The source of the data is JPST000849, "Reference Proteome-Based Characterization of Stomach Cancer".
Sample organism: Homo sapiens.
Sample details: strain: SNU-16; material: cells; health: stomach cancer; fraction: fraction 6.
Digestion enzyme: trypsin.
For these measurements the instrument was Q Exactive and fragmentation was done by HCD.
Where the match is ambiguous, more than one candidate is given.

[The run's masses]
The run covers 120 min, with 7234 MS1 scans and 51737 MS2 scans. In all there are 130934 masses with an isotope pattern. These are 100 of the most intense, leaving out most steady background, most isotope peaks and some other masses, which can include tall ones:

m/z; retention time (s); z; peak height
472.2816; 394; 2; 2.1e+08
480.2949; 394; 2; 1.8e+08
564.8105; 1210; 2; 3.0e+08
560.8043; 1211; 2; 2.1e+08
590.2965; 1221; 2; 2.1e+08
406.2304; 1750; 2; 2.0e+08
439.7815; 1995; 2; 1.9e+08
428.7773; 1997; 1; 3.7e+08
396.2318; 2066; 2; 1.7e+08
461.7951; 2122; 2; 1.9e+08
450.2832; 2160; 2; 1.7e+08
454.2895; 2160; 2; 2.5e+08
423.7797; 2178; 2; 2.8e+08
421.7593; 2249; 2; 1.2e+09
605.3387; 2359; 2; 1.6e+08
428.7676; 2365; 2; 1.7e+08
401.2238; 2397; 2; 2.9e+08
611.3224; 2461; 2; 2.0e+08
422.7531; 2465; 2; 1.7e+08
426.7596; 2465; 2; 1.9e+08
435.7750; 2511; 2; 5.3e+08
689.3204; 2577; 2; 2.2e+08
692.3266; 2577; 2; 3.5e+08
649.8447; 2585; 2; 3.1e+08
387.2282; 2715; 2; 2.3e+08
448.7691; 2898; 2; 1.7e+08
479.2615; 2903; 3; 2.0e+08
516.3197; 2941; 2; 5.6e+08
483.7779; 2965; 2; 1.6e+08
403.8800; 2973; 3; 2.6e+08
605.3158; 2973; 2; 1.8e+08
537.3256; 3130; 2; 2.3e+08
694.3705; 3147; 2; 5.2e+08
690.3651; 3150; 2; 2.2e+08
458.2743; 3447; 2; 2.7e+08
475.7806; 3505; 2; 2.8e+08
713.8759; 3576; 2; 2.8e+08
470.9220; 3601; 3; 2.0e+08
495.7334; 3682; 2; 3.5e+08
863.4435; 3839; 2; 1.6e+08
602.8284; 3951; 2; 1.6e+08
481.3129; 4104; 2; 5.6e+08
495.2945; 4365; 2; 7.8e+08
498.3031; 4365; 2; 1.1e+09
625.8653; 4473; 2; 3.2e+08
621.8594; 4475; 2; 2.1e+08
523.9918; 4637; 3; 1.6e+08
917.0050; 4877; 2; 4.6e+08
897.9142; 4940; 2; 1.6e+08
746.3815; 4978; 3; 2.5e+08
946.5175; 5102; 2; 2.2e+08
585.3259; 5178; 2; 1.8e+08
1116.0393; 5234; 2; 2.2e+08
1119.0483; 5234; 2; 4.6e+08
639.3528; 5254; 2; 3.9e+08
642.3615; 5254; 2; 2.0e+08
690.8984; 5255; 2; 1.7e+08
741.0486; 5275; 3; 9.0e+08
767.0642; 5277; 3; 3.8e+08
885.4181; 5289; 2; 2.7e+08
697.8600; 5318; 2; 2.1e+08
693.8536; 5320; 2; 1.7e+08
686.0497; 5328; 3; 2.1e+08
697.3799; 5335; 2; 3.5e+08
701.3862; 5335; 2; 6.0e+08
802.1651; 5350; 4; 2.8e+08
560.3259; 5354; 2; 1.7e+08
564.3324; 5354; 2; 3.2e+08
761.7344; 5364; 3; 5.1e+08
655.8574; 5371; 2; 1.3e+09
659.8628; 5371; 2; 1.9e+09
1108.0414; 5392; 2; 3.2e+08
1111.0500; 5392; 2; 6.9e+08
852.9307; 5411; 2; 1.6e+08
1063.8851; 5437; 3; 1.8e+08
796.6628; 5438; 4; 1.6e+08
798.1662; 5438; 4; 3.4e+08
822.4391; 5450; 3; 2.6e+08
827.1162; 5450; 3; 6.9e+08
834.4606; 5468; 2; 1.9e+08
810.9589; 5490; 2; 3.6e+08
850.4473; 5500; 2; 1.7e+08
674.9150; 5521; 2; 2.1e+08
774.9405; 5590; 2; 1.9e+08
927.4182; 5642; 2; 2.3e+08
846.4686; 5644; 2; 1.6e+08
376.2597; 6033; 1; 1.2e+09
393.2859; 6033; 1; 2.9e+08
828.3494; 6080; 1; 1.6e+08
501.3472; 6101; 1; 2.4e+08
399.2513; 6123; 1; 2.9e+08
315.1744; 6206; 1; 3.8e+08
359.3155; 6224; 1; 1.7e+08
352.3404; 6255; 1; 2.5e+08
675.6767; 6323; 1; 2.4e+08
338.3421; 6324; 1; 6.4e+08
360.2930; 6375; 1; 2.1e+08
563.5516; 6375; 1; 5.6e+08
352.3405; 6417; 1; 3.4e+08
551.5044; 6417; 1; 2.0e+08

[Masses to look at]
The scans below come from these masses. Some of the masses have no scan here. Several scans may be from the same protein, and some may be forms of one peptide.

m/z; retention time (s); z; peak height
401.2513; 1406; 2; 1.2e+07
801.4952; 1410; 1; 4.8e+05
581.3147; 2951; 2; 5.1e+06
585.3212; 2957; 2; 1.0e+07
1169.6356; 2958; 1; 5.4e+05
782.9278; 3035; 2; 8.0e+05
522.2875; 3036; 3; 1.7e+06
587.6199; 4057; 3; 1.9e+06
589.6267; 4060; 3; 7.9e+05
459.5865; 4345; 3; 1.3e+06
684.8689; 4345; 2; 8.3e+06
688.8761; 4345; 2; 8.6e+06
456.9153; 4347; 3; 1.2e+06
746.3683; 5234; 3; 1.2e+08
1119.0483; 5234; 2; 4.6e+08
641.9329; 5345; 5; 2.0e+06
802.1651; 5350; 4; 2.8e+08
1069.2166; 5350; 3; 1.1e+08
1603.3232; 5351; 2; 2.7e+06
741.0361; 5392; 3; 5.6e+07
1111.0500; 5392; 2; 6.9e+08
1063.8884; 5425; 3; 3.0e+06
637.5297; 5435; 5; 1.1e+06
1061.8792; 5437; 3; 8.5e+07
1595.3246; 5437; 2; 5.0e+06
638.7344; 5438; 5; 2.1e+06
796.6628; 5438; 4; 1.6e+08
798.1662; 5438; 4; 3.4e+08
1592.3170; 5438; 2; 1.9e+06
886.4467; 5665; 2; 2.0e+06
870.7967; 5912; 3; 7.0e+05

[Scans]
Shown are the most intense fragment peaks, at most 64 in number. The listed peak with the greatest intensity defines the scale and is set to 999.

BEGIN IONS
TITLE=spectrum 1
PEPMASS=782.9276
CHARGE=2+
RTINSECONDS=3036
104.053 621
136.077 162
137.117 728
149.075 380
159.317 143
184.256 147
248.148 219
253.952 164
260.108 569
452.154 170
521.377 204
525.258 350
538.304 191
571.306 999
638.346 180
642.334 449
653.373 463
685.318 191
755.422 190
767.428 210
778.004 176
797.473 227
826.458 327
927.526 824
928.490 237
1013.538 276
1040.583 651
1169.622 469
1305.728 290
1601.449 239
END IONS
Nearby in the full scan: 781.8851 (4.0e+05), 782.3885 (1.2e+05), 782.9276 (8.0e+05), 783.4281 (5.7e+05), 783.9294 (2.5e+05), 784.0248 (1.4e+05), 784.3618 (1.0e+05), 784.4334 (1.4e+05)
Identified fragments:
- y5, 571.306
- y6 +A, 642.334
- y7 +L, 755.422
- y8 +A, 826.458
- y10 +IT, 1040.583
- y11 +E, 1169.622
- y12 +K(+8.01), 1305.728
- y12^2+, 653.373
- b2 +MQ, 260.108
- b4 +K(+8.01)E, 525.258
- b5 +I, 638.346
- y1-H2O, 137.117
- Imm-M, 104.053
Putative IDs:
1) MQK(+8.01)EITALAPSTMK(+8.01) [very high]

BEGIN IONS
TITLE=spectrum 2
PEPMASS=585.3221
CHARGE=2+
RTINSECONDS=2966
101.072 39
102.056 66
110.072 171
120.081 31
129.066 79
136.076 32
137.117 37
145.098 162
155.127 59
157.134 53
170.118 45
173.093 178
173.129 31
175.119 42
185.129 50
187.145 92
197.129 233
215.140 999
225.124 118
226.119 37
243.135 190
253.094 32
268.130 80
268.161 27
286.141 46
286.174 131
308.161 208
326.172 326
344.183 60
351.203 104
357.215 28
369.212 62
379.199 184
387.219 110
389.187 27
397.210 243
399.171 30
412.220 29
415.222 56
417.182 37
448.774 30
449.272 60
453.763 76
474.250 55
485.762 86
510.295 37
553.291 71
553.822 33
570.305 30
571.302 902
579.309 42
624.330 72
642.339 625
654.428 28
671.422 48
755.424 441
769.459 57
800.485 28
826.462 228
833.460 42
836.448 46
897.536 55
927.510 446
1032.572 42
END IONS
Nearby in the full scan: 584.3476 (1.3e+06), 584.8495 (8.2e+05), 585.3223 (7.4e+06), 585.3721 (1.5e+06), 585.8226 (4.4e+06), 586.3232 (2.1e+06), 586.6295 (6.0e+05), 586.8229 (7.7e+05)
Relative to scan 1, the neutral mass is about 395.21 Da lighter. Shared peaks include that scan's y5, y6, y7 and y8. Shifted by that mass: scan 1's b5 to 243.135 (b2 here).
Identified fragments:
- y1 +K(+8.01), 155.127
- y3 +TM, 387.219
- y4 +S, 474.250
- y5 +P, 571.302
- y6 +A, 642.339
- y7 +L, 755.424
- y8 +A, 826.462
- y9 +T, 927.510
- b2 +EI, 243.135
- b3 +T, 344.183
- b4 +A, 415.222
- y1-H2O, 137.117
- y5-H2O, 553.291
- y6-H2O, 624.330
- b2-H2O, 225.124
- b3-H2O, 326.172
- b4-H2O, 397.210
- b5-H2O, 510.295
- a1, 102.056
- a2, 215.140
- int TA-CO, 145.098
- int AL-CO, 157.134
- int TA, 173.093
- int AL, 185.129
- int PST-H2O, 268.130
- int PST, 286.141
- int TALA, 357.215
- int LAPS, 369.212
- int PSTM, 417.182
Putative IDs:
1) EITALAPSTMK(+8.01) [very high]

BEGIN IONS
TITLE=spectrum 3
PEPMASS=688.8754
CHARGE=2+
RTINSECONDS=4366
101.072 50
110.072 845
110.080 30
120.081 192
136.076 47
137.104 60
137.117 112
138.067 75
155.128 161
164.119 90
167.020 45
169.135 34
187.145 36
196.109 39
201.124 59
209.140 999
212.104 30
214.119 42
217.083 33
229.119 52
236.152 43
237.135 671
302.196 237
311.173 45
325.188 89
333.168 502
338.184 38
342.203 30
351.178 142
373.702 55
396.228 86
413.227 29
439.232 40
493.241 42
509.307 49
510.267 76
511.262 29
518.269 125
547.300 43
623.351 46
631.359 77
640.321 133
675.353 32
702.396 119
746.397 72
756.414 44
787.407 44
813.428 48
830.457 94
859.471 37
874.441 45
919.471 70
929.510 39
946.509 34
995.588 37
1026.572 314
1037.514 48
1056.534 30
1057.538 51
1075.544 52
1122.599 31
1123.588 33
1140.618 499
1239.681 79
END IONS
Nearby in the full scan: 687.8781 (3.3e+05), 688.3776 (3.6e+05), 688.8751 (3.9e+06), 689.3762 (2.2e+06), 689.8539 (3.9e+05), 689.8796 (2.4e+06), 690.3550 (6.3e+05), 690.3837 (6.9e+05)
Identified fragments:
- y1 +K(+8.01), 155.128
- y2 +F, 302.196
- y4 +SE, 518.269
- y5 +L, 631.359
- y6 +A, 702.396
- y7 +Q, 830.457
- y8 +V, 929.510
- y9 +P, 1026.572
- y10 +N, 1140.618
- y11 +V, 1239.681
- b2 +HV, 237.135
- b3 +N, 351.178
- b5 +PV, 547.300
- b6 +Q, 675.353
- b6^2+, 338.184
- b7 +A, 746.397
- b7^2+, 373.702
- b8 +L, 859.471
- b9 +S, 946.509
- b10 +E, 1075.544
- y1-H2O, 137.117
- y3-H2O, 413.227
- y7-NH3, 813.428
- y10-H2O, 1122.599
- y10-NH3, 1123.588
- b3-H2O, 333.168
- b10-H2O, 1057.538
- a2, 209.140
- int LS, 201.124
- int NP, 212.104
- int VN, 214.119
- int SE, 217.083
- int VNP, 311.173
- int PVQ, 325.188
- int PVQA, 396.228
- int NPVQ, 439.232
- int PVQAL, 509.307
- Imm-Q, 101.072
- Imm-H, 110.072
- Imm-F, 120.081
Putative IDs:
1) HVNPVQALSEFK(+8.01) [very high]

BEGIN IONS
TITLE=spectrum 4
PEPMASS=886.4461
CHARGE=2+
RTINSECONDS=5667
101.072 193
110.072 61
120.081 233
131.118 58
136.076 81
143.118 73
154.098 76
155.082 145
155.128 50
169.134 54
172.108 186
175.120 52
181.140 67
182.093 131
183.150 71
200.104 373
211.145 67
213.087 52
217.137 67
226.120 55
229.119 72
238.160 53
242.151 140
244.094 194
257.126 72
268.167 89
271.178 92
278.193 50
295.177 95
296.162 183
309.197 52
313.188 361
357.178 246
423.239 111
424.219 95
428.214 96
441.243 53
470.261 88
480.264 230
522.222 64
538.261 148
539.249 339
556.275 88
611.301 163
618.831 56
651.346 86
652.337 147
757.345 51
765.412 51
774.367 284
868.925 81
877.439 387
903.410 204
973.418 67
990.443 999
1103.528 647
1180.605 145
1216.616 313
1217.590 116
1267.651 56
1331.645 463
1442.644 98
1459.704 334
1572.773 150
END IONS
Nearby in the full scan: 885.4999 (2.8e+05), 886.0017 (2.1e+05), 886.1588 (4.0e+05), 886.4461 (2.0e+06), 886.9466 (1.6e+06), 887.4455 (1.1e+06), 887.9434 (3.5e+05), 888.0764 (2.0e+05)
Identified fragments:
- y1 +R(+6.02), 181.140
- y2 +G, 238.160
- y3 +A, 309.197
- y4 +N, 423.239
- y5 +G, 480.264
- y6 +M, 611.301
- y7 +Y, 774.367
- y8 +E, 903.410
- y9 +S, 990.443
- y10 +L, 1103.528
- y11 +L, 1216.616
- y12 +D, 1331.645
- y13 +Q, 1459.704
- y14 +L, 1572.773
- b2 +QA, 200.104
- b3 +L, 313.188
- b4 +Q, 441.243
- b5 +D, 556.275
- y7-NH3, 757.345
- y9-NH3, 973.418
- y13-NH3, 1442.644
- b2-H2O, 182.093
- b3-H2O, 295.177
- b3-NH3, 296.162
- b4-NH3, 424.219
- b5-H2O, 538.261
- b5-NH3, 539.249
- b6-H2O, 651.346
- b6-NH3, 652.337
- b7-NH3, 765.412
- a1, 101.072
- a2, 172.108
- p-H2O^2+, 877.439
- int DL, 229.119
- int LQ, 242.151
- int QD, 244.094
- int LQD, 357.178
- int ALQD, 428.214
- int LQDL, 470.261
- Imm-Y, 136.076
Putative IDs:
1) QALQDLLSEYMGNAGR(+6.02) [very high]

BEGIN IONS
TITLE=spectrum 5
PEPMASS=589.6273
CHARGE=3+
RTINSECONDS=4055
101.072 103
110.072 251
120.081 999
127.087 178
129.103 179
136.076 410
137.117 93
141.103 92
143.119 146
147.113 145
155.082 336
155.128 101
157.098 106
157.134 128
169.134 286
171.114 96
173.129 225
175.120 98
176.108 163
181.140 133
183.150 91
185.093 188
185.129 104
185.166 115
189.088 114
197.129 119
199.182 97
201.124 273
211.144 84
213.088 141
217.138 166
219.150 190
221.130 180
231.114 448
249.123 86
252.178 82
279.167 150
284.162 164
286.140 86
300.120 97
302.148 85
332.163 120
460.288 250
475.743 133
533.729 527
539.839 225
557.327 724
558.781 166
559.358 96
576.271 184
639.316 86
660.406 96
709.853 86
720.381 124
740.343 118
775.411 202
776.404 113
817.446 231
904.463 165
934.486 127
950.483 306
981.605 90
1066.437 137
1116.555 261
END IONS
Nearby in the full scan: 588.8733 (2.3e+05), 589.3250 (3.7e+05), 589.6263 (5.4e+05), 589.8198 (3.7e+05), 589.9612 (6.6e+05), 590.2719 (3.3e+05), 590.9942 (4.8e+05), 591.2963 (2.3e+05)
Identified fragments:
- y1 +R(+6.02), 181.140
- y2 +A, 252.178
- y5 +PAH, 557.327
- y5^2+, 279.167
- y6 +Y, 720.381
- y7 +P, 817.446
- y8 +S, 904.463
- y10 +PD, 1116.555
- y10^2+, 558.781
- b2 +FT, 249.123
- b2-H2O, 231.114
- b3-H2O, 332.163
- a2, 221.130
- int PDS, 300.120
- Imm-H, 110.072
- Imm-F, 120.081
- Imm-Y, 136.076
Putative IDs:
1) FTTPGFPDSPYPAHAR(+6.02) [very high]

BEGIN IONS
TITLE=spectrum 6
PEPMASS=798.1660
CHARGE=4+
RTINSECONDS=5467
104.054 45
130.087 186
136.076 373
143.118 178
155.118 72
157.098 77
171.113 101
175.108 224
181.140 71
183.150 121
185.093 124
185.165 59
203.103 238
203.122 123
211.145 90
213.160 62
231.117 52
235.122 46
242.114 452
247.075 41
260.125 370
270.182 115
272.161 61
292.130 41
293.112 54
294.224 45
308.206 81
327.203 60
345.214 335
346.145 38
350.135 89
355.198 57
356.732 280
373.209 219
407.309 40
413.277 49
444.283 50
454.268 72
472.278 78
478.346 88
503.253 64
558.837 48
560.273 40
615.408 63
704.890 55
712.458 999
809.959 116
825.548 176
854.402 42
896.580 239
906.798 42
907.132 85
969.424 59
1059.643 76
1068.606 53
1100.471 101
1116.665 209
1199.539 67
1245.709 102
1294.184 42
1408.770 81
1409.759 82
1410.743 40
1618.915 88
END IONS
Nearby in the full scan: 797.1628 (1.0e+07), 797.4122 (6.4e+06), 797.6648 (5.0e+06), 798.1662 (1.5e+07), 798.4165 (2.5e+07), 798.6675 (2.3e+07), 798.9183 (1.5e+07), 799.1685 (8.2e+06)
Identified fragments:
- y1 +R(+6.02), 181.140
- y2 +L, 294.224
- y3 +I, 407.309
- y4 +A, 478.346
- y5 +H, 615.408
- y5^2+, 308.206
- y6 +P, 712.458
- y6^2+, 356.732
- y7 +L, 825.548
- y7^2+, 413.277
- y8 +A, 896.580
- y9 +Y, 1059.643
- y10 +G, 1116.665
- y10^2+, 558.837
- y11 +E, 1245.709
- y12 +Y, 1408.770
- y12^2+, 704.890
- y14 +PI, 1618.915
- y14^2+, 809.959
- y25^3+, 906.798
- b2 +TT, 203.103
- b3 +G, 260.125
- b4 +I, 373.209
- b5 +V, 472.278
- b2-H2O, 185.093
- b3-H2O, 242.114
- b4-H2O, 355.198
- b5-H2O, 454.268
- a2, 175.108
- a4, 345.214
- a5, 444.283
- int GI-CO, 143.118
- int GV, 157.098
- int GI, 171.113
- int PI-CO, 183.150
- int IV-CO, 185.165
- int VM-CO, 203.122
- int PI, 211.145
- int IV, 213.160
- int VM, 231.117
- int PH, 235.122
- int MD, 247.075
- int GIV, 270.182
- int TGI, 272.161
- int GYA, 292.130
- int YE, 293.112
- int VMD, 346.145
- int YEG, 350.135
- int PIYE, 503.253
- int PIYEG, 560.273
- Imm-M, 104.054
- Imm-Y, 136.076
- y25^3+ iso1, 907.132
Putative IDs:
1) TTGIVMDSGDGVTHTVPIYEGYALPHAILR(+6.02) [very high]

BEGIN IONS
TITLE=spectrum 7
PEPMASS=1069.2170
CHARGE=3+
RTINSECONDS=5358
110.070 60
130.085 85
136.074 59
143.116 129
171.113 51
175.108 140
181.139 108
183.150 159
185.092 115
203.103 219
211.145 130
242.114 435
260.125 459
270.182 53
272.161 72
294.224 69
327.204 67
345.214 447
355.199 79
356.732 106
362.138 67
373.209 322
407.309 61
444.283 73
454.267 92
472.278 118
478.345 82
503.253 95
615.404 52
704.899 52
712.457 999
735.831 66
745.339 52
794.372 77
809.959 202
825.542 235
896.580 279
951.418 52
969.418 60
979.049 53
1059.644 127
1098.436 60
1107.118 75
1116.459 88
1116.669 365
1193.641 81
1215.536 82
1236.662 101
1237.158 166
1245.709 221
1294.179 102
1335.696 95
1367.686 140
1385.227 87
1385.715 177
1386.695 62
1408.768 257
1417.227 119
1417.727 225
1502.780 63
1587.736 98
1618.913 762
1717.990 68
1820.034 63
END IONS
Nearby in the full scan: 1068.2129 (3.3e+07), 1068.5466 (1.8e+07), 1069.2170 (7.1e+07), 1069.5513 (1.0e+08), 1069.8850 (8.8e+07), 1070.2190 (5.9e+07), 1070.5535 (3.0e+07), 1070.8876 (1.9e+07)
Against scan 6, the neutral mass is about 15.99 Da heavier. Shared peaks include that scan's y7, y8, y9, y10, y11, y12, y14 and y14^2+.
Identified fragments:
- y1 +R(+6.02), 181.139
- y2 +L, 294.224
- y3 +I, 407.309
- y4 +A, 478.345
- y5 +H, 615.404
- y6 +P, 712.457
- y6^2+, 356.732
- y7 +L, 825.542
- y8 +A, 896.580
- y9 +Y, 1059.644
- y10 +G, 1116.669
- y11 +E, 1245.709
- y12 +Y, 1408.768
- y14 +PI, 1618.913
- y14^2+, 809.959
- y15 +V, 1717.990
- y20^2+, 1107.118
- y23^2+ +SGD, 1236.662
- y24^2+ +D, 1294.179
- y25^2+ +M(+15.99), 1367.686
- y26^2+ +V, 1417.227
- b2 +TT, 203.103
- b3 +G, 260.125
- b4 +I, 373.209
- b5 +V, 472.278
- b16, 1587.736
- b16^2+, 794.372
- y25-CH4SO^2+, 1335.696
- y26-CH4SO^2+, 1385.227
- b2-H2O, 185.092
- b3-H2O, 242.114
- b4-H2O, 355.199
- b5-H2O, 454.267
- b15-H2O^2+, 735.831
- a2, 175.108
- a4, 345.214
- a5, 444.283
- int GI, 171.113
- int PI-CO, 183.150
- int PI, 211.145
- int GIV, 270.182
- int TGI, 272.161
- int VM(+15.99)D, 362.138
- int PIYE, 503.253
- Imm-H, 110.070
- Imm-Y, 136.074
- y23^2+ iso1, 1237.158
- y26^2+ iso1, 1417.727
Putative IDs:
1) TTGIVM(+15.99)DSGDGVTHTVPIYEGYALPHAILR(+6.02) [very high]

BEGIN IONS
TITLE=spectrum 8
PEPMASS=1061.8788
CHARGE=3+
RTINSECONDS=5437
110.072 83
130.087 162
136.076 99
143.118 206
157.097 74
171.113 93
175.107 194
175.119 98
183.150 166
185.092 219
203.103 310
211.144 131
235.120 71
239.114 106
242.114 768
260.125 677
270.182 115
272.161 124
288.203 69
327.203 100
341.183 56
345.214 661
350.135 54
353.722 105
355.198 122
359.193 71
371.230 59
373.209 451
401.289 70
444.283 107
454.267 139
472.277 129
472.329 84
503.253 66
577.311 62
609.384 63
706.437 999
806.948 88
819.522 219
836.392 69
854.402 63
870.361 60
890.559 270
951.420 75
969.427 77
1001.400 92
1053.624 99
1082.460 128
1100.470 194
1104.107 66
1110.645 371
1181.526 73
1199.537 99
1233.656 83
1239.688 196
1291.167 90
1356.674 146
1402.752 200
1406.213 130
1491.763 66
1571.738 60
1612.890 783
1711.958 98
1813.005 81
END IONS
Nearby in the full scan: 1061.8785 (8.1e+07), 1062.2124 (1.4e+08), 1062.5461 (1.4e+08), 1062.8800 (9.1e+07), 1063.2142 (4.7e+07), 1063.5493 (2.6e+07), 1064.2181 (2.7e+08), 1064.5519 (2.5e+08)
Against scan 6, this peptide measures about 6.02 Da lighter. Shared peaks include that scan's b2, b3, b4 and b5. Moved by the same mass: that scan's y1 to 175.119, y2 to 288.203, y3 to 401.289, y4 to 472.329, y5 to 609.384.
Identified fragments:
- y1 +R, 175.119
- y2 +L, 288.203
- y3 +I, 401.289
- y4 +A, 472.329
- y5 +H, 609.384
- y6 +P, 706.437
- y6^2+, 353.722
- y7 +L, 819.522
- y8 +A, 890.559
- y9 +Y, 1053.624
- y10 +G, 1110.645
- y11 +E, 1239.688
- y12 +Y, 1402.752
- y14 +PI, 1612.890
- y14^2+, 806.948
- y15 +V, 1711.958
- y16 +T, 1813.005
- y20^2+, 1104.107
- y23^2+ +SGD, 1233.656
- y24^2+ +D, 1291.167
- y26^2+ +VM, 1406.213
- b2 +TT, 203.103
- b3 +G, 260.125
- b4 +I, 373.209
- b5 +V, 472.277
- b16, 1571.738
- b2-H2O, 185.092
- b3-H2O, 242.114
- b4-H2O, 355.198
- b5-H2O, 454.267
- a2, 175.107
- a4, 345.214
- a5, 444.283
- int GI-CO, 143.118
- int GV, 157.097
- int GI, 171.113
- int PI-CO, 183.150
- int PI, 211.144
- int PH, 235.120
- int TH, 239.114
- int GIV, 270.182
- int TGI, 272.161
- int YEG, 350.135
- int TGIV, 371.230
- int PIYE, 503.253
- Imm-H, 110.072
- Imm-Y, 136.076
Putative IDs:
1) TTGIVMDSGDGVTHTVPIYEGYALPHAILR [very high]

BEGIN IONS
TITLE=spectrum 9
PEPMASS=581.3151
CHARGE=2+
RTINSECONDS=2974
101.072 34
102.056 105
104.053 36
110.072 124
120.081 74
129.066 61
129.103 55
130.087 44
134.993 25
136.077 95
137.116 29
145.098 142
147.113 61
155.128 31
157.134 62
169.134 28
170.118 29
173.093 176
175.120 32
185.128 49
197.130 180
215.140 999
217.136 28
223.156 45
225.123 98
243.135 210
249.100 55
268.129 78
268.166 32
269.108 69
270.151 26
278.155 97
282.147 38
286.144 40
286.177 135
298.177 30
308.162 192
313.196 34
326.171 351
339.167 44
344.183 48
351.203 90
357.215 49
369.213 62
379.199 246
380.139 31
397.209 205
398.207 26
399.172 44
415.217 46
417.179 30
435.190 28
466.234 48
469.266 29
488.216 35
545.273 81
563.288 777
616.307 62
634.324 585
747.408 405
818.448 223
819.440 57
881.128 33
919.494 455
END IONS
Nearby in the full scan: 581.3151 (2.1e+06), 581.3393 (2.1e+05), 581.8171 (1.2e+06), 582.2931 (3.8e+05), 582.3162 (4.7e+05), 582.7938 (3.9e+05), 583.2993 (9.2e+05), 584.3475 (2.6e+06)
Against scan 2, this peptide measures about 8.01 Da lighter. The peaks in common include scan 2's b2, b3 and b4. Shifted by that mass: scan 2's y1 to 147.113, y3 to 379.199, y4 to 466.234, y5 to 563.288, y6 to 634.324.
Identified fragments:
- y1 +K, 147.113
- y2 +M, 278.155
- y3 +T, 379.199
- y4 +S, 466.234
- y5 +P, 563.288
- y5^2+, 282.147
- y6 +A, 634.324
- y7 +L, 747.408
- y8 +A, 818.448
- y9 +T, 919.494
- b2 +EI, 243.135
- b3 +T, 344.183
- b4 +A, 415.217
- y1-H2O, 129.103
- y1-NH3, 130.087
- y5-H2O, 545.273
- b2-H2O, 225.123
- b3-H2O, 326.171
- b4-H2O, 397.209
- a1, 102.056
- a2, 215.140
- int TA-CO, 145.098
- int AL-CO, 157.134
- int TA, 173.093
- int AL, 185.128
- int ITA-H2O, 268.166
- int ITA, 286.177
- int TALA, 357.215
- int LAPS, 369.213
- int PSTM, 417.179
- Imm-M, 104.053
Putative IDs:
1) EITALAPSTMK [very high]

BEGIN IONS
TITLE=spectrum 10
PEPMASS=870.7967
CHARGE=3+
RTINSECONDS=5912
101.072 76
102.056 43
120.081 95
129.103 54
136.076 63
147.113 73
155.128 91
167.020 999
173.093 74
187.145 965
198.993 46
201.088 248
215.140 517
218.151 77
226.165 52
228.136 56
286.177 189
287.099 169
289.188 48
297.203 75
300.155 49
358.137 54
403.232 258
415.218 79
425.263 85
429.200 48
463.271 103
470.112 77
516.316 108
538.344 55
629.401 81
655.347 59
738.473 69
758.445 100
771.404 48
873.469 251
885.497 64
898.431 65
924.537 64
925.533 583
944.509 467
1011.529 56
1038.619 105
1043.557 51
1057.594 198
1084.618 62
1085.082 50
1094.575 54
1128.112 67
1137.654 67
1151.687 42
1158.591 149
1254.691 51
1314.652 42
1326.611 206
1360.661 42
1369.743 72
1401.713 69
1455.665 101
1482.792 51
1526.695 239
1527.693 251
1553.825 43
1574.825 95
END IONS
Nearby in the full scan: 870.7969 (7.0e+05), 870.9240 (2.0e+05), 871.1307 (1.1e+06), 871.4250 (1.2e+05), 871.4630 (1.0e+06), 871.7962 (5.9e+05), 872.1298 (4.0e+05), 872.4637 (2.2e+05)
Identified fragments:
- y1 +K(+8.01), 155.128
- y2 +A, 226.165
- y3 +A, 297.203
- y4 +Q, 425.263
- y5 +I, 538.344
- y7 +SL, 738.473
- y8 +M(+15.99), 885.497
- y10 +SA, 1043.557
- y11 +D, 1158.591
- y14 +SGV, 1401.713
- b2 +AE, 201.088
- b3 +V, 300.155
- b6 +QNL, 655.347
- b9 +GGE, 898.431
- b10 +L, 1011.529
- y15-H2O, 1482.792
- a2, 173.093
- Imm-Q, 101.072
- Imm-E, 102.056
Putative IDs:
1) AEVQNLGGELVVSGVDSAM(+15.99)SLIQAAK(+8.01) [high]

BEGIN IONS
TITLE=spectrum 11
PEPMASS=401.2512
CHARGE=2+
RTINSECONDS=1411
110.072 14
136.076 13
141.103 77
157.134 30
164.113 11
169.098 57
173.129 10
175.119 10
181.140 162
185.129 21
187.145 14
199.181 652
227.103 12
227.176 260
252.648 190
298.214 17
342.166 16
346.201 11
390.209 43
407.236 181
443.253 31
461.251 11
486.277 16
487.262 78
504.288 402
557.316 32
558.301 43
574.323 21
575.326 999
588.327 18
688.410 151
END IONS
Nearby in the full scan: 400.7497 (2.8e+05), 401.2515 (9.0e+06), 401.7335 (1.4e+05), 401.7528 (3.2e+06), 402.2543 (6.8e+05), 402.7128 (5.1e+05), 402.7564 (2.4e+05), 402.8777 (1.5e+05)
Identified fragments:
- y1 +R(+6.02), 181.140
- y3 +PE, 407.236
- y4 +P, 504.288
- y4^2+, 252.648
- y5 +A, 575.326
- y6 +I, 688.410
- b2 +II, 227.176
- b3 +A, 298.214
- y1-NH3, 164.113
- y3-NH3, 390.209
- y4-H2O, 486.277
- y4-NH3, 487.262
- y5-H2O, 557.316
- y5-NH3, 558.301
- a2, 199.181
- int AP-CO, 141.103
- int IA-CO, 157.134
- int AP, 169.098
- int IA, 185.129
- int PE, 227.103
Putative IDs:
1) IIAPPER(+6.02) [very high]

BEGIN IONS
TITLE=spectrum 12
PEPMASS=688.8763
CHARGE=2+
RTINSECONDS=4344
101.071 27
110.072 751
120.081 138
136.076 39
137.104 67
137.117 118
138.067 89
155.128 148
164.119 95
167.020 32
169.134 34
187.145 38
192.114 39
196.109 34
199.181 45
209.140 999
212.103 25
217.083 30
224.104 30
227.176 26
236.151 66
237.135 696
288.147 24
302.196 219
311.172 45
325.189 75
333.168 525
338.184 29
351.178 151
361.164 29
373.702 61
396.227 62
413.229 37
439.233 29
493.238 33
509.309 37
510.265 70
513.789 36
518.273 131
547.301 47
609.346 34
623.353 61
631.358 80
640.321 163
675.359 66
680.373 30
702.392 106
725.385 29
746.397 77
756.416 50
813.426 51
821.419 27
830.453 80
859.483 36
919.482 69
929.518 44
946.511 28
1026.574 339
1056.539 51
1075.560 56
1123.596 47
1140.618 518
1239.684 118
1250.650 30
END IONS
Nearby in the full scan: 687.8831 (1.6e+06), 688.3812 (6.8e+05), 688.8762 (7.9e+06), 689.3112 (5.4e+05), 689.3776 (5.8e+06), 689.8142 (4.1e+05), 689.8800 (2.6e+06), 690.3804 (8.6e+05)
Same precursor as scan 3 and at about the same time. Recurring here: that scan's y4, y5, y6, y7, y8, y9, y10 and y11.
Identified fragments:
- y1 +K(+8.01), 155.128
- y2 +F, 302.196
- y4 +SE, 518.273
- y5 +L, 631.358
- y6 +A, 702.392
- y7 +Q, 830.453
- y8 +V, 929.518
- y9 +P, 1026.574
- y9^2+, 513.789
- y10 +N, 1140.618
- y11 +V, 1239.684
- b2 +HV, 237.135
- b3 +N, 351.178
- b5 +PV, 547.301
- b6 +Q, 675.359
- b6^2+, 338.184
- b7 +A, 746.397
- b7^2+, 373.702
- b8 +L, 859.483
- b9 +S, 946.511
- b10 +E, 1075.560
- y1-H2O, 137.117
- y3-H2O, 413.229
- y7-NH3, 813.426
- y10-NH3, 1123.596
- b3-H2O, 333.168
- a2, 209.140
- int NP, 212.103
- int SE, 217.083
- int VNP, 311.172
- int PVQ, 325.189
- int PVQA, 396.227
- int NPVQ, 439.233
- int PVQAL, 509.309
- Imm-Q, 101.071
- Imm-H, 110.072
- Imm-F, 120.081
Putative IDs:
1) HVNPVQALSEFK(+8.01) [very high]

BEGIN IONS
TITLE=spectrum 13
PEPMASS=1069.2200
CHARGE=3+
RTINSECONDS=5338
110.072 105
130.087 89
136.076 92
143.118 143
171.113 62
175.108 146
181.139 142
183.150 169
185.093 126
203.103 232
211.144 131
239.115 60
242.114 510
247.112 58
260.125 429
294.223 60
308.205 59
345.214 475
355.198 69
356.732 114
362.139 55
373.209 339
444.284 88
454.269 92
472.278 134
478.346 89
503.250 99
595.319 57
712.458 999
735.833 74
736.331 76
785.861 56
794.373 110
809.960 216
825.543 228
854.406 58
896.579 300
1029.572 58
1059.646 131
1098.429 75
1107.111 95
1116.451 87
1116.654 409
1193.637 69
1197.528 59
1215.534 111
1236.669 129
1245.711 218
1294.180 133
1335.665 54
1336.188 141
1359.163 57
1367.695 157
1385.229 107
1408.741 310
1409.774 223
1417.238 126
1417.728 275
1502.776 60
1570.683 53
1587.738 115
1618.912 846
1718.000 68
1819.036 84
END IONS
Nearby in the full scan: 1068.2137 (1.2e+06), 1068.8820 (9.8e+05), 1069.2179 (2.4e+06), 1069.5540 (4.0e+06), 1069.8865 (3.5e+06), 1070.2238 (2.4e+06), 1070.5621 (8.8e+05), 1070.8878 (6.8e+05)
Same precursor as scan 7 and at about the same time. Recurring here: that scan's y11, y14, y14^2+, y20^2+, y23^2+, y24^2+, y25^2+ and y26^2+.
Identified fragments:
- y1 +R(+6.02), 181.139
- y2 +L, 294.223
- y4 +AI, 478.346
- y5^2+ +H, 308.205
- y6 +P, 712.458
- y6^2+, 356.732
- y7 +L, 825.543
- y8 +A, 896.579
- y9 +Y, 1059.646
- y10 +G, 1116.654
- y11 +E, 1245.711
- y14 +PIY, 1618.912
- y14^2+, 809.960
- y16 +TV, 1819.036
- y20^2+, 1107.111
- y23^2+ +SGD, 1236.669
- y24^2+ +D, 1294.180
- y25^2+ +M(+15.99), 1367.695
- y26^2+ +V, 1417.238
- b2 +TT, 203.103
- b3 +G, 260.125
- b4 +I, 373.209
- b5 +V, 472.278
- b16, 1587.738
- b16^2+, 794.373
- y25-NH3^2+, 1359.163
- y26-CH4SO^2+, 1385.229
- b2-H2O, 185.093
- b3-H2O, 242.114
- b4-H2O, 355.198
- b5-H2O, 454.269
- b15-H2O^2+, 735.833
- a2, 175.108
- a4, 345.214
- a5, 444.284
- int GI-CO, 143.118
- int GI, 171.113
- int PI-CO, 183.150
- int PI, 211.144
- int TH, 239.115
- int VM(+15.99), 247.112
- int VM(+15.99)D, 362.139
- int PIYE, 503.250
- Imm-H, 110.072
- Imm-Y, 136.076
- b15-H2O^2+ iso1, 736.331
- y26^2+ iso1, 1417.728
Putative IDs:
1) TTGIVM(+15.99)DSGDGVTHTVPIYEGYALPHAILR(+6.02) [very high]

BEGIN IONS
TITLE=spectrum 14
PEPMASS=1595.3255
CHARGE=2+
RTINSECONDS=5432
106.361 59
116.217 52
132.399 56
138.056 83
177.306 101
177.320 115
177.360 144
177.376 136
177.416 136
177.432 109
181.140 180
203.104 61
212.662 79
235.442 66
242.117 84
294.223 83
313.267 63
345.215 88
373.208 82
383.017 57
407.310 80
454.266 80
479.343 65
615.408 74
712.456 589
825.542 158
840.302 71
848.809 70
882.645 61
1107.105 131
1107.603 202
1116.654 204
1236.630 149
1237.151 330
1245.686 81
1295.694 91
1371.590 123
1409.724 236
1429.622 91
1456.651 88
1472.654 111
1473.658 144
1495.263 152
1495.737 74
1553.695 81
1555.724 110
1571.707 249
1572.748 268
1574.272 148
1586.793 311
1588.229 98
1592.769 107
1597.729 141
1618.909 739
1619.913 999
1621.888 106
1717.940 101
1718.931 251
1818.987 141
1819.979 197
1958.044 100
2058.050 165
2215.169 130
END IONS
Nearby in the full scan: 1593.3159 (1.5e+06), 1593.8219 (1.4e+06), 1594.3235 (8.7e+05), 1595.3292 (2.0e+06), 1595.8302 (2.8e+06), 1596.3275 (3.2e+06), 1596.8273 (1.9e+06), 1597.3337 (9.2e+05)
The same neutral mass as scan 6, in a different charge state. Shared peaks include that scan's y2, y3, y5, y6, y7, y10, y11 and y14.
Identified fragments:
- y1 +R(+6.02), 181.140
- y2 +L, 294.223
- y3 +I, 407.310
- y5 +HA, 615.408
- y6 +P, 712.456
- y7 +L, 825.542
- y10 +GYA, 1116.654
- y11 +E, 1245.686
- y14 +PIY, 1618.909
- y15 +V, 1717.940
- y16 +T, 1818.987
- y20^2+, 1107.105
- y23^2+ +SGD, 1236.630
- b2 +TT, 203.104
- b4 +GI, 373.208
- b15, 1472.654
- b16 +V, 1571.707
- b3-H2O, 242.117
- b5-H2O, 454.266
- a4, 345.215
- p-NH3^2+, 1586.793
- y20^2+ iso1, 1107.603
- b15 iso1, 1473.658
- y14 iso1, 1619.913
- y16 iso1, 1819.979
Putative IDs:
1) TTGIVMDSGDGVTHTVPIYEGYALPHAILR(+6.02) [very high]

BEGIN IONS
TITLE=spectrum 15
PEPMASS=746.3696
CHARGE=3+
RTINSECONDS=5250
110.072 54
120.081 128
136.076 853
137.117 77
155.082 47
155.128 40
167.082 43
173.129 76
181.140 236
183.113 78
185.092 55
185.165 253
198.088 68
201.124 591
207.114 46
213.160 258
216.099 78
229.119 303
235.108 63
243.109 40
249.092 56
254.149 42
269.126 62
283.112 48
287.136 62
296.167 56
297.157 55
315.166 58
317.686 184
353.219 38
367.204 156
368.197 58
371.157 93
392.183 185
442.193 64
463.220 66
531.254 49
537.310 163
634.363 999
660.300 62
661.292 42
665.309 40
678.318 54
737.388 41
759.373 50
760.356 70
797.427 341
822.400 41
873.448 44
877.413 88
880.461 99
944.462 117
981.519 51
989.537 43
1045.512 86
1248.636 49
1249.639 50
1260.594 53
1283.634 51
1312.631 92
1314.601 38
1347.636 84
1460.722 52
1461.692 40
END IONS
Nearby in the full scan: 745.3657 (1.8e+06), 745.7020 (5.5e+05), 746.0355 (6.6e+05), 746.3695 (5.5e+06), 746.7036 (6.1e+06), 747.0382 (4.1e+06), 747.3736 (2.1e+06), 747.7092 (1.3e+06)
Identified fragments:
- y1 +R(+6.02), 181.140
- y2 +D, 296.167
- y3 +A, 367.204
- y5 +GI, 537.310
- y6 +P, 634.363
- y6^2+, 317.686
- y7 +Y, 797.427
- y8 +M(+15.99), 944.462
- y9 +T, 1045.512
- y12 +GGT, 1260.594
- y13 +S, 1347.636
- y14 +L, 1460.722
- b2 +DL, 229.119
- b3 +Y, 392.183
- b4 +A, 463.220
- b6 +NT, 678.318
- y8-CH4SO, 880.461
- y9-CH4SO, 981.519
- y13-CH4SO, 1283.634
- y13-H2O^2+, 665.309
- b6-H2O, 660.300
- b7-H2O, 759.373
- b7-NH3, 760.356
- a2, 201.124
- int PG, 155.082
- int VL-CO, 185.165
- int NT-H2O, 198.088
- int YA-CO, 207.114
- int VL, 213.160
- int NT, 216.099
- int YA, 235.108
- int TM(+15.99), 249.092
- int ANT-H2O, 269.126
- int ANT, 287.136
- int NTV-H2O, 297.157
- int NTV, 315.166
- Imm-Y, 136.076
Putative IDs:
1) DLYANTVLSGGTTM(+15.99)YPGIADR(+6.02) [very high]

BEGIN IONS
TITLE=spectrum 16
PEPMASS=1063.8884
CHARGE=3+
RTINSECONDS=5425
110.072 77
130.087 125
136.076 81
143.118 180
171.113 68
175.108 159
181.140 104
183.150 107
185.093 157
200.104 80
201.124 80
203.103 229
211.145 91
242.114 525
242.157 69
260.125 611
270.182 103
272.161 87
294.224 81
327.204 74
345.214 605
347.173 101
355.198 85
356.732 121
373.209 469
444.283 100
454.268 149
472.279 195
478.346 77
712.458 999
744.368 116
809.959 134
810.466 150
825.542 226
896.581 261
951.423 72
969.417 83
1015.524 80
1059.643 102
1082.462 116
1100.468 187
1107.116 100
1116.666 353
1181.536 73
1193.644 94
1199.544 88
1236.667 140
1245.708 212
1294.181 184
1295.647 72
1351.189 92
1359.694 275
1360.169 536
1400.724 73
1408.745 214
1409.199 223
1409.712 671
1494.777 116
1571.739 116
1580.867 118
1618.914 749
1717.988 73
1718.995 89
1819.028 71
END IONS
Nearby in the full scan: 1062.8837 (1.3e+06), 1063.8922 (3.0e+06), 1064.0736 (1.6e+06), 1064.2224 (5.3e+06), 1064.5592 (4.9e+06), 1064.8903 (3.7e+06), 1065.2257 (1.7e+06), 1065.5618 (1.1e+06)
Same neutral mass as scan 14, in a different charge state and at about the same time. Recurring here: scan 14's y1, y2, y6, y7, y10, y11, y14 and y20^2+.
Identified fragments:
- y1 +R(+6.02), 181.140
- y2 +L, 294.224
- y4 +AI, 478.346
- y6 +PH, 712.458
- y6^2+, 356.732
- y7 +L, 825.542
- y8 +A, 896.581
- y9 +Y, 1059.643
- y10 +G, 1116.666
- y11 +E, 1245.708
- y14 +PIY, 1618.914
- y14^2+, 809.959
- y15 +V, 1717.988
- y16 +T, 1819.028
- y20^2+, 1107.116
- y23^2+ +SGD, 1236.667
- y24^2+ +D, 1294.181
- y25^2+ +M, 1359.694
- b2 +TT, 203.103
- b3 +G, 260.125
- b4 +I, 373.209
- b5 +V, 472.279
- b16, 1571.739
- y25-NH3^2+, 1351.189
- y26-NH3^2+, 1400.724
- b2-H2O, 185.093
- b3-H2O, 242.114
- b4-H2O, 355.198
- b5-H2O, 454.268
- a2, 175.108
- a4, 345.214
- a5, 444.283
- int GI-CO, 143.118
- int GI, 171.113
- int PI-CO, 183.150
- int VT, 201.124
- int PI, 211.145
- int GIV, 270.182
- int TGI, 272.161
- Imm-H, 110.072
- Imm-Y, 136.076
- y14^2+ iso1, 810.466
- y15 iso1, 1718.995
Putative IDs:
1) TTGIVMDSGDGVTHTVPIYEGYALPHAILR(+6.02) [very high]

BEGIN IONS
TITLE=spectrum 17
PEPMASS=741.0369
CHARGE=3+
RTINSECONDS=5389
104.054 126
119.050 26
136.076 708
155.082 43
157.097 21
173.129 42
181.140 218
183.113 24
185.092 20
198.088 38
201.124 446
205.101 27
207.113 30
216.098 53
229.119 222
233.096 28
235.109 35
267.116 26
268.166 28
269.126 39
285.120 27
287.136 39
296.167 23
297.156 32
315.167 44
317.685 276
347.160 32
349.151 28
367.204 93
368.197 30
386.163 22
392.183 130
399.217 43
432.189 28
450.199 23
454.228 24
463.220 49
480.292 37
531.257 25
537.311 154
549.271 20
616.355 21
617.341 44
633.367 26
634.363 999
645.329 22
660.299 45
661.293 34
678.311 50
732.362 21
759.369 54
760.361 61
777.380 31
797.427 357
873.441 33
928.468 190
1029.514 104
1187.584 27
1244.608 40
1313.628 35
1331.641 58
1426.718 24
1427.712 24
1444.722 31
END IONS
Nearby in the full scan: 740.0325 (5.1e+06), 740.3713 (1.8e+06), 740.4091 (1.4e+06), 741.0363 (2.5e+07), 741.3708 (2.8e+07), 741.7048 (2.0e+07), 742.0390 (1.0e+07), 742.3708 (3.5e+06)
Against scan 15, the neutral mass is about 16.00 Da lighter. Shared peaks include scan 15's b6, y1, y2, y3, y5, y6, y6^2+ and y7. Shifted by that mass: scan 15's y8 to 928.468, y9 to 1029.514, y12 to 1244.608, y13 to 1331.641, y14 to 1444.722.
Identified fragments:
- y1 +R(+6.02), 181.140
- y2 +D, 296.167
- y3 +A, 367.204
- y4 +I, 480.292
- y5 +G, 537.311
- y6 +P, 634.363
- y6^2+, 317.685
- y7 +Y, 797.427
- y7^2+, 399.217
- y8 +M, 928.468
- y9 +T, 1029.514
- y11 +GT, 1187.584
- y12 +G, 1244.608
- y13 +S, 1331.641
- y14 +L, 1444.722
- b2 +DL, 229.119
- b3 +Y, 392.183
- b4 +A, 463.220
- b6 +NT, 678.311
- b7 +V, 777.380
- y6-H2O, 616.355
- y6-NH3, 617.341
- y13-H2O, 1313.628
- y14-H2O, 1426.718
- b6-H2O, 660.299
- b7-H2O, 759.369
- b8-NH3, 873.441
- a2, 201.124
- int PG, 155.082
- int NT-H2O, 198.088
- int TM-CO, 205.101
- int YA-CO, 207.113
- int NT, 216.098
- int TM, 233.096
- int YA, 235.109
- int PGI, 268.166
- int ANT-H2O, 269.126
- int ANT, 287.136
- int NTV-H2O, 297.156
- int NTV, 315.167
- int YAN, 349.151
- int YANT, 450.199
- int PGIAD, 454.228
- Imm-M, 104.054
- Imm-Y, 136.076
- y14-H2O iso1, 1427.712
Putative IDs:
1) DLYANTVLSGGTTMYPGIADR(+6.02) [very high]

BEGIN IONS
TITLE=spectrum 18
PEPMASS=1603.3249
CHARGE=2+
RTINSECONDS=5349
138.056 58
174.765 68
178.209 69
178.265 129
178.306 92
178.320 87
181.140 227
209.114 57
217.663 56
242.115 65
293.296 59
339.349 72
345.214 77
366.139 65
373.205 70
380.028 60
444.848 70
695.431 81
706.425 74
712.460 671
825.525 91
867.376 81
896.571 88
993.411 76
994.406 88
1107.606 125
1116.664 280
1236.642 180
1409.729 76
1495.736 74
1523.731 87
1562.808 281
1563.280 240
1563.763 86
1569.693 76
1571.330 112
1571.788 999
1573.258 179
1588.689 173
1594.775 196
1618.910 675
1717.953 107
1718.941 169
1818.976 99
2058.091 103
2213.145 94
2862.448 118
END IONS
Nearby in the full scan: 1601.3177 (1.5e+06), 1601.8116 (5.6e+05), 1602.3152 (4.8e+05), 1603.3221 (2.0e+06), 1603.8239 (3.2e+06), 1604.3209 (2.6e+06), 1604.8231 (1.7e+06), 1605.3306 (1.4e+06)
The same neutral mass as scan 13, in a different charge state and at about the same time. Shared peaks include that scan's b4, y1, y6, y7, y8, y10, y14 and y23^2+.
Identified fragments:
- y1 +R(+6.02), 181.140
- y6, 712.460
- y7 +L, 825.525
- y8 +A, 896.571
- y10 +GY, 1116.664
- y14, 1618.910
- y15 +V, 1717.953
- y16 +T, 1818.976
- y23^2+, 1236.642
- b4, 373.205
- b10, 993.411
- y6-NH3, 695.431
- b3-H2O, 242.115
- b16-CH4SO, 1523.731
- b16-H2O, 1569.693
- p-NH3^2+, 1594.775
- b10 iso1, 994.406
Putative IDs:
1) TTGIVM(+15.99)DSGDGVTHTVPIYEGYALPHAILR(+6.02) [high]

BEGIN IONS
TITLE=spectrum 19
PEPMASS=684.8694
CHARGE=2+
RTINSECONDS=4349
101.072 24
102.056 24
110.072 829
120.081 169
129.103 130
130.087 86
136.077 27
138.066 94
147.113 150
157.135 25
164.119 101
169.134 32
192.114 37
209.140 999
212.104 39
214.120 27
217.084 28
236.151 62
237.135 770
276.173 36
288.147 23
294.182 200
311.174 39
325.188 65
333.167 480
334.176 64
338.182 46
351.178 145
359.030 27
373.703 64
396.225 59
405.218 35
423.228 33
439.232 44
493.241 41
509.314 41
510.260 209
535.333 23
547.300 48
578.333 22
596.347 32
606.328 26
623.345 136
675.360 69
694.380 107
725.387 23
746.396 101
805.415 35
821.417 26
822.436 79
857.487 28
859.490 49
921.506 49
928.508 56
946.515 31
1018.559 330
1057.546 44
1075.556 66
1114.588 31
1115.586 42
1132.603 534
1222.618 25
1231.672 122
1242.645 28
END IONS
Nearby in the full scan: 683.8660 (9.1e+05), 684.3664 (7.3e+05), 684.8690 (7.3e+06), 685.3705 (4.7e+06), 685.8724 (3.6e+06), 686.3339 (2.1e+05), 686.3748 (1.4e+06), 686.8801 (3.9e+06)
Relative to scan 3, this peptide measures about 8.01 Da lighter. Recurring here: that scan's b3, b5, b6, b6^2+, b7, b7^2+, b9 and b10. Shifted by that mass: scan 3's y1 to 147.113, y2 to 294.182, y4 to 510.260, y5 to 623.345, y6 to 694.380.
Identified fragments:
- y1 +K, 147.113
- y2 +F, 294.182
- y3 +E, 423.228
- y4 +S, 510.260
- y5 +L, 623.345
- y6 +A, 694.380
- y7 +Q, 822.436
- y8 +V, 921.506
- y9 +P, 1018.559
- y10 +N, 1132.603
- y11 +V, 1231.672
- b2 +HV, 237.135
- b3 +N, 351.178
- b5 +PV, 547.300
- b6 +Q, 675.360
- b6^2+, 338.182
- b7 +A, 746.396
- b7^2+, 373.703
- b9 +LS, 946.515
- b10 +E, 1075.556
- b11 +F, 1222.618
- y1-H2O, 129.103
- y1-NH3, 130.087
- y2-H2O, 276.173
- y3-H2O, 405.218
- y7-NH3, 805.415
- y10-H2O, 1114.588
- y10-NH3, 1115.586
- b3-H2O, 333.167
- b9-H2O, 928.508
- b10-H2O, 1057.546
- a2, 209.140
- int NP, 212.104
- int VN, 214.120
- int SE, 217.084
- int VNP, 311.174
- int PVQ, 325.188
- int PVQA, 396.225
- int NPVQ, 439.232
- Imm-Q, 101.072
- Imm-E, 102.056
- Imm-H, 110.072
- Imm-F, 120.081
Putative IDs:
1) HVNPVQALSEFK [very high]

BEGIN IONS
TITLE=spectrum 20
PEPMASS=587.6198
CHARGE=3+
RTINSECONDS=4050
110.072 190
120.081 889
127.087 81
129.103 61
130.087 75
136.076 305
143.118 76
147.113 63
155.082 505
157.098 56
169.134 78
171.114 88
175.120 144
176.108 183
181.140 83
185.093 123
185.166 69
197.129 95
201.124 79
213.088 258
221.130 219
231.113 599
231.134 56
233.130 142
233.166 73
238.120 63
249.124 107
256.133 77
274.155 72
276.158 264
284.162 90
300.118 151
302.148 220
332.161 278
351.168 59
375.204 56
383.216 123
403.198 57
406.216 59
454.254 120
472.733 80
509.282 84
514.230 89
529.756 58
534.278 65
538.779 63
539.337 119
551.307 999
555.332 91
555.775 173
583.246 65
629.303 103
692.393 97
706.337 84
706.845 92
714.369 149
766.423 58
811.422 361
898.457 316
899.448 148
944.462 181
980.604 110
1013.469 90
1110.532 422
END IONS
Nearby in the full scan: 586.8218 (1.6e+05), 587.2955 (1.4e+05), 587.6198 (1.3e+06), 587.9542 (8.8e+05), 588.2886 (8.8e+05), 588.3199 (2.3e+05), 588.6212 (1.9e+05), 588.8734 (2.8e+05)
Against scan 5, this peptide measures about 6.02 Da lighter. Shared peaks include that scan's b2. Shifted by that mass, divided by the ion's charge: that scan's y1 to 175.120, y5 to 551.307, y5^2+ to 276.158, y6 to 714.369, y7 to 811.422.
Identified fragments:
- y1 +R, 175.120
- y3 +HA, 383.216
- y4 +A, 454.254
- y5 +P, 551.307
- y5^2+, 276.158
- y6 +Y, 714.369
- y7 +P, 811.422
- y7^2+, 406.216
- y8 +S, 898.457
- y10 +PD, 1110.532
- y10^2+, 555.775
- y11^2+ +F, 629.303
- y13^2+ +PG, 706.337
- b2 +FT, 249.124
- y5-NH3, 534.278
- b2-H2O, 231.113
- b3-H2O, 332.161
- a2, 221.130
- int PG-CO, 127.087
- int PG, 155.082
- int SP-CO, 157.098
- int SP, 185.093
- int PD, 213.088
- int PDS, 300.118
- int PGF, 302.148
- int TPGF, 403.198
- int PGFPD, 514.230
- Imm-H, 110.072
- Imm-F, 120.081
- Imm-Y, 136.076
- y13^2+ iso1, 706.845
Putative IDs:
1) FTTPGFPDSPYPAHAR [very high]

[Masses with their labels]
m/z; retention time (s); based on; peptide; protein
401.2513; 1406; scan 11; IIAPPER(+6.02); ACTG1 (or a close relative)
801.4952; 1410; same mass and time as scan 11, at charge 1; IIAPPER(+6.02); ACTG1 (or a close relative)
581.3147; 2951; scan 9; EITALAPSTMK; ACTG1 (or a close relative)
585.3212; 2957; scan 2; EITALAPSTMK(+8.01); ACTG1 (or a close relative)
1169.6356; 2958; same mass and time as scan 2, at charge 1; EITALAPSTMK(+8.01); ACTG1 (or a close relative)
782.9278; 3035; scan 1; MQK(+8.01)EITALAPSTMK(+8.01); ACTG1 (or a close relative)
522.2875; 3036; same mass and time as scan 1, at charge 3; MQK(+8.01)EITALAPSTMK(+8.01); ACTG1 (or a close relative)
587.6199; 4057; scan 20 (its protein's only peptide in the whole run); FTTPGFPDSPYPAHAR; ST14 (rests on one peptide)
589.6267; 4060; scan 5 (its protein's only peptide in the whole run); FTTPGFPDSPYPAHAR(+6.02); ST14 (rests on one peptide)
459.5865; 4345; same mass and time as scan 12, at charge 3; HVNPVQALSEFK(+8.01); CTNNA1
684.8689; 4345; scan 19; HVNPVQALSEFK; CTNNA1
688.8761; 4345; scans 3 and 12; HVNPVQALSEFK(+8.01); CTNNA1
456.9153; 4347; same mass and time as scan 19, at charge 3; HVNPVQALSEFK; CTNNA1
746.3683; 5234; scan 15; DLYANTVLSGGTTM(+15.99)YPGIADR(+6.02); ACTG1 (or a close relative)
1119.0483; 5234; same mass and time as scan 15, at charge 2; DLYANTVLSGGTTM(+15.99)YPGIADR(+6.02); ACTG1 (or a close relative)
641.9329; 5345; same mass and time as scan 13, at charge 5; TTGIVM(+15.99)DSGDGVTHTVPIYEGYALPHAILR(+6.02); ACTG1 (or a close relative)
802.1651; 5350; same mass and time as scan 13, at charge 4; TTGIVM(+15.99)DSGDGVTHTVPIYEGYALPHAILR(+6.02); ACTG1 (or a close relative)
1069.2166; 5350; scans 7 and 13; TTGIVM(+15.99)DSGDGVTHTVPIYEGYALPHAILR(+6.02); ACTG1 (or a close relative)
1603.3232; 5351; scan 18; TTGIVM(+15.99)DSGDGVTHTVPIYEGYALPHAILR(+6.02); ACTG1 (or a close relative)
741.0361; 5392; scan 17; DLYANTVLSGGTTMYPGIADR(+6.02); ACTG1 (or a close relative)
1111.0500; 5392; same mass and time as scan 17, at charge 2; DLYANTVLSGGTTMYPGIADR(+6.02); ACTG1 (or a close relative)
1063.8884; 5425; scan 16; TTGIVMDSGDGVTHTVPIYEGYALPHAILR(+6.02); ACTG1 (or a close relative)
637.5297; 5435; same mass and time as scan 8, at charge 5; TTGIVMDSGDGVTHTVPIYEGYALPHAILR; ACTG1 (or a close relative)
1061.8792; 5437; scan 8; TTGIVMDSGDGVTHTVPIYEGYALPHAILR; ACTG1 (or a close relative)
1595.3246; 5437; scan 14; TTGIVMDSGDGVTHTVPIYEGYALPHAILR(+6.02); ACTG1 (or a close relative)
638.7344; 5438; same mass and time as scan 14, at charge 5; TTGIVMDSGDGVTHTVPIYEGYALPHAILR(+6.02); ACTG1 (or a close relative)
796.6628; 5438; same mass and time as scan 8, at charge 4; TTGIVMDSGDGVTHTVPIYEGYALPHAILR; ACTG1 (or a close relative)
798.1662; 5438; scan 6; TTGIVMDSGDGVTHTVPIYEGYALPHAILR(+6.02); ACTG1 (or a close relative)
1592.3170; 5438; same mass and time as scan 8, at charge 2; TTGIVMDSGDGVTHTVPIYEGYALPHAILR; ACTG1 (or a close relative)
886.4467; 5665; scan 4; QALQDLLSEYMGNAGR(+6.02); CTNNA1
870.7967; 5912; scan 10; AEVQNLGGELVVSGVDSAM(+15.99)SLIQAAK(+8.01); CTNNA1

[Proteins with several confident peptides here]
- Scans 1, 2, 6, 7, 8, 9, 11, 13, 14, 15, 16, 17 and 18: 5 peptides of Actin, cytoplasmic 2 (ACTG1, P63261). These scans cover residues 148-177, 292-326 and 329-335 of its 375 residues. Each could also come from a close relative.
- Scans 3, 4, 10, 12 and 19: 3 peptides of Catenin alpha-1 (CTNNA1, P35221). These scans cover residues 342-357, 798-823 and 890-901 of its 906 residues.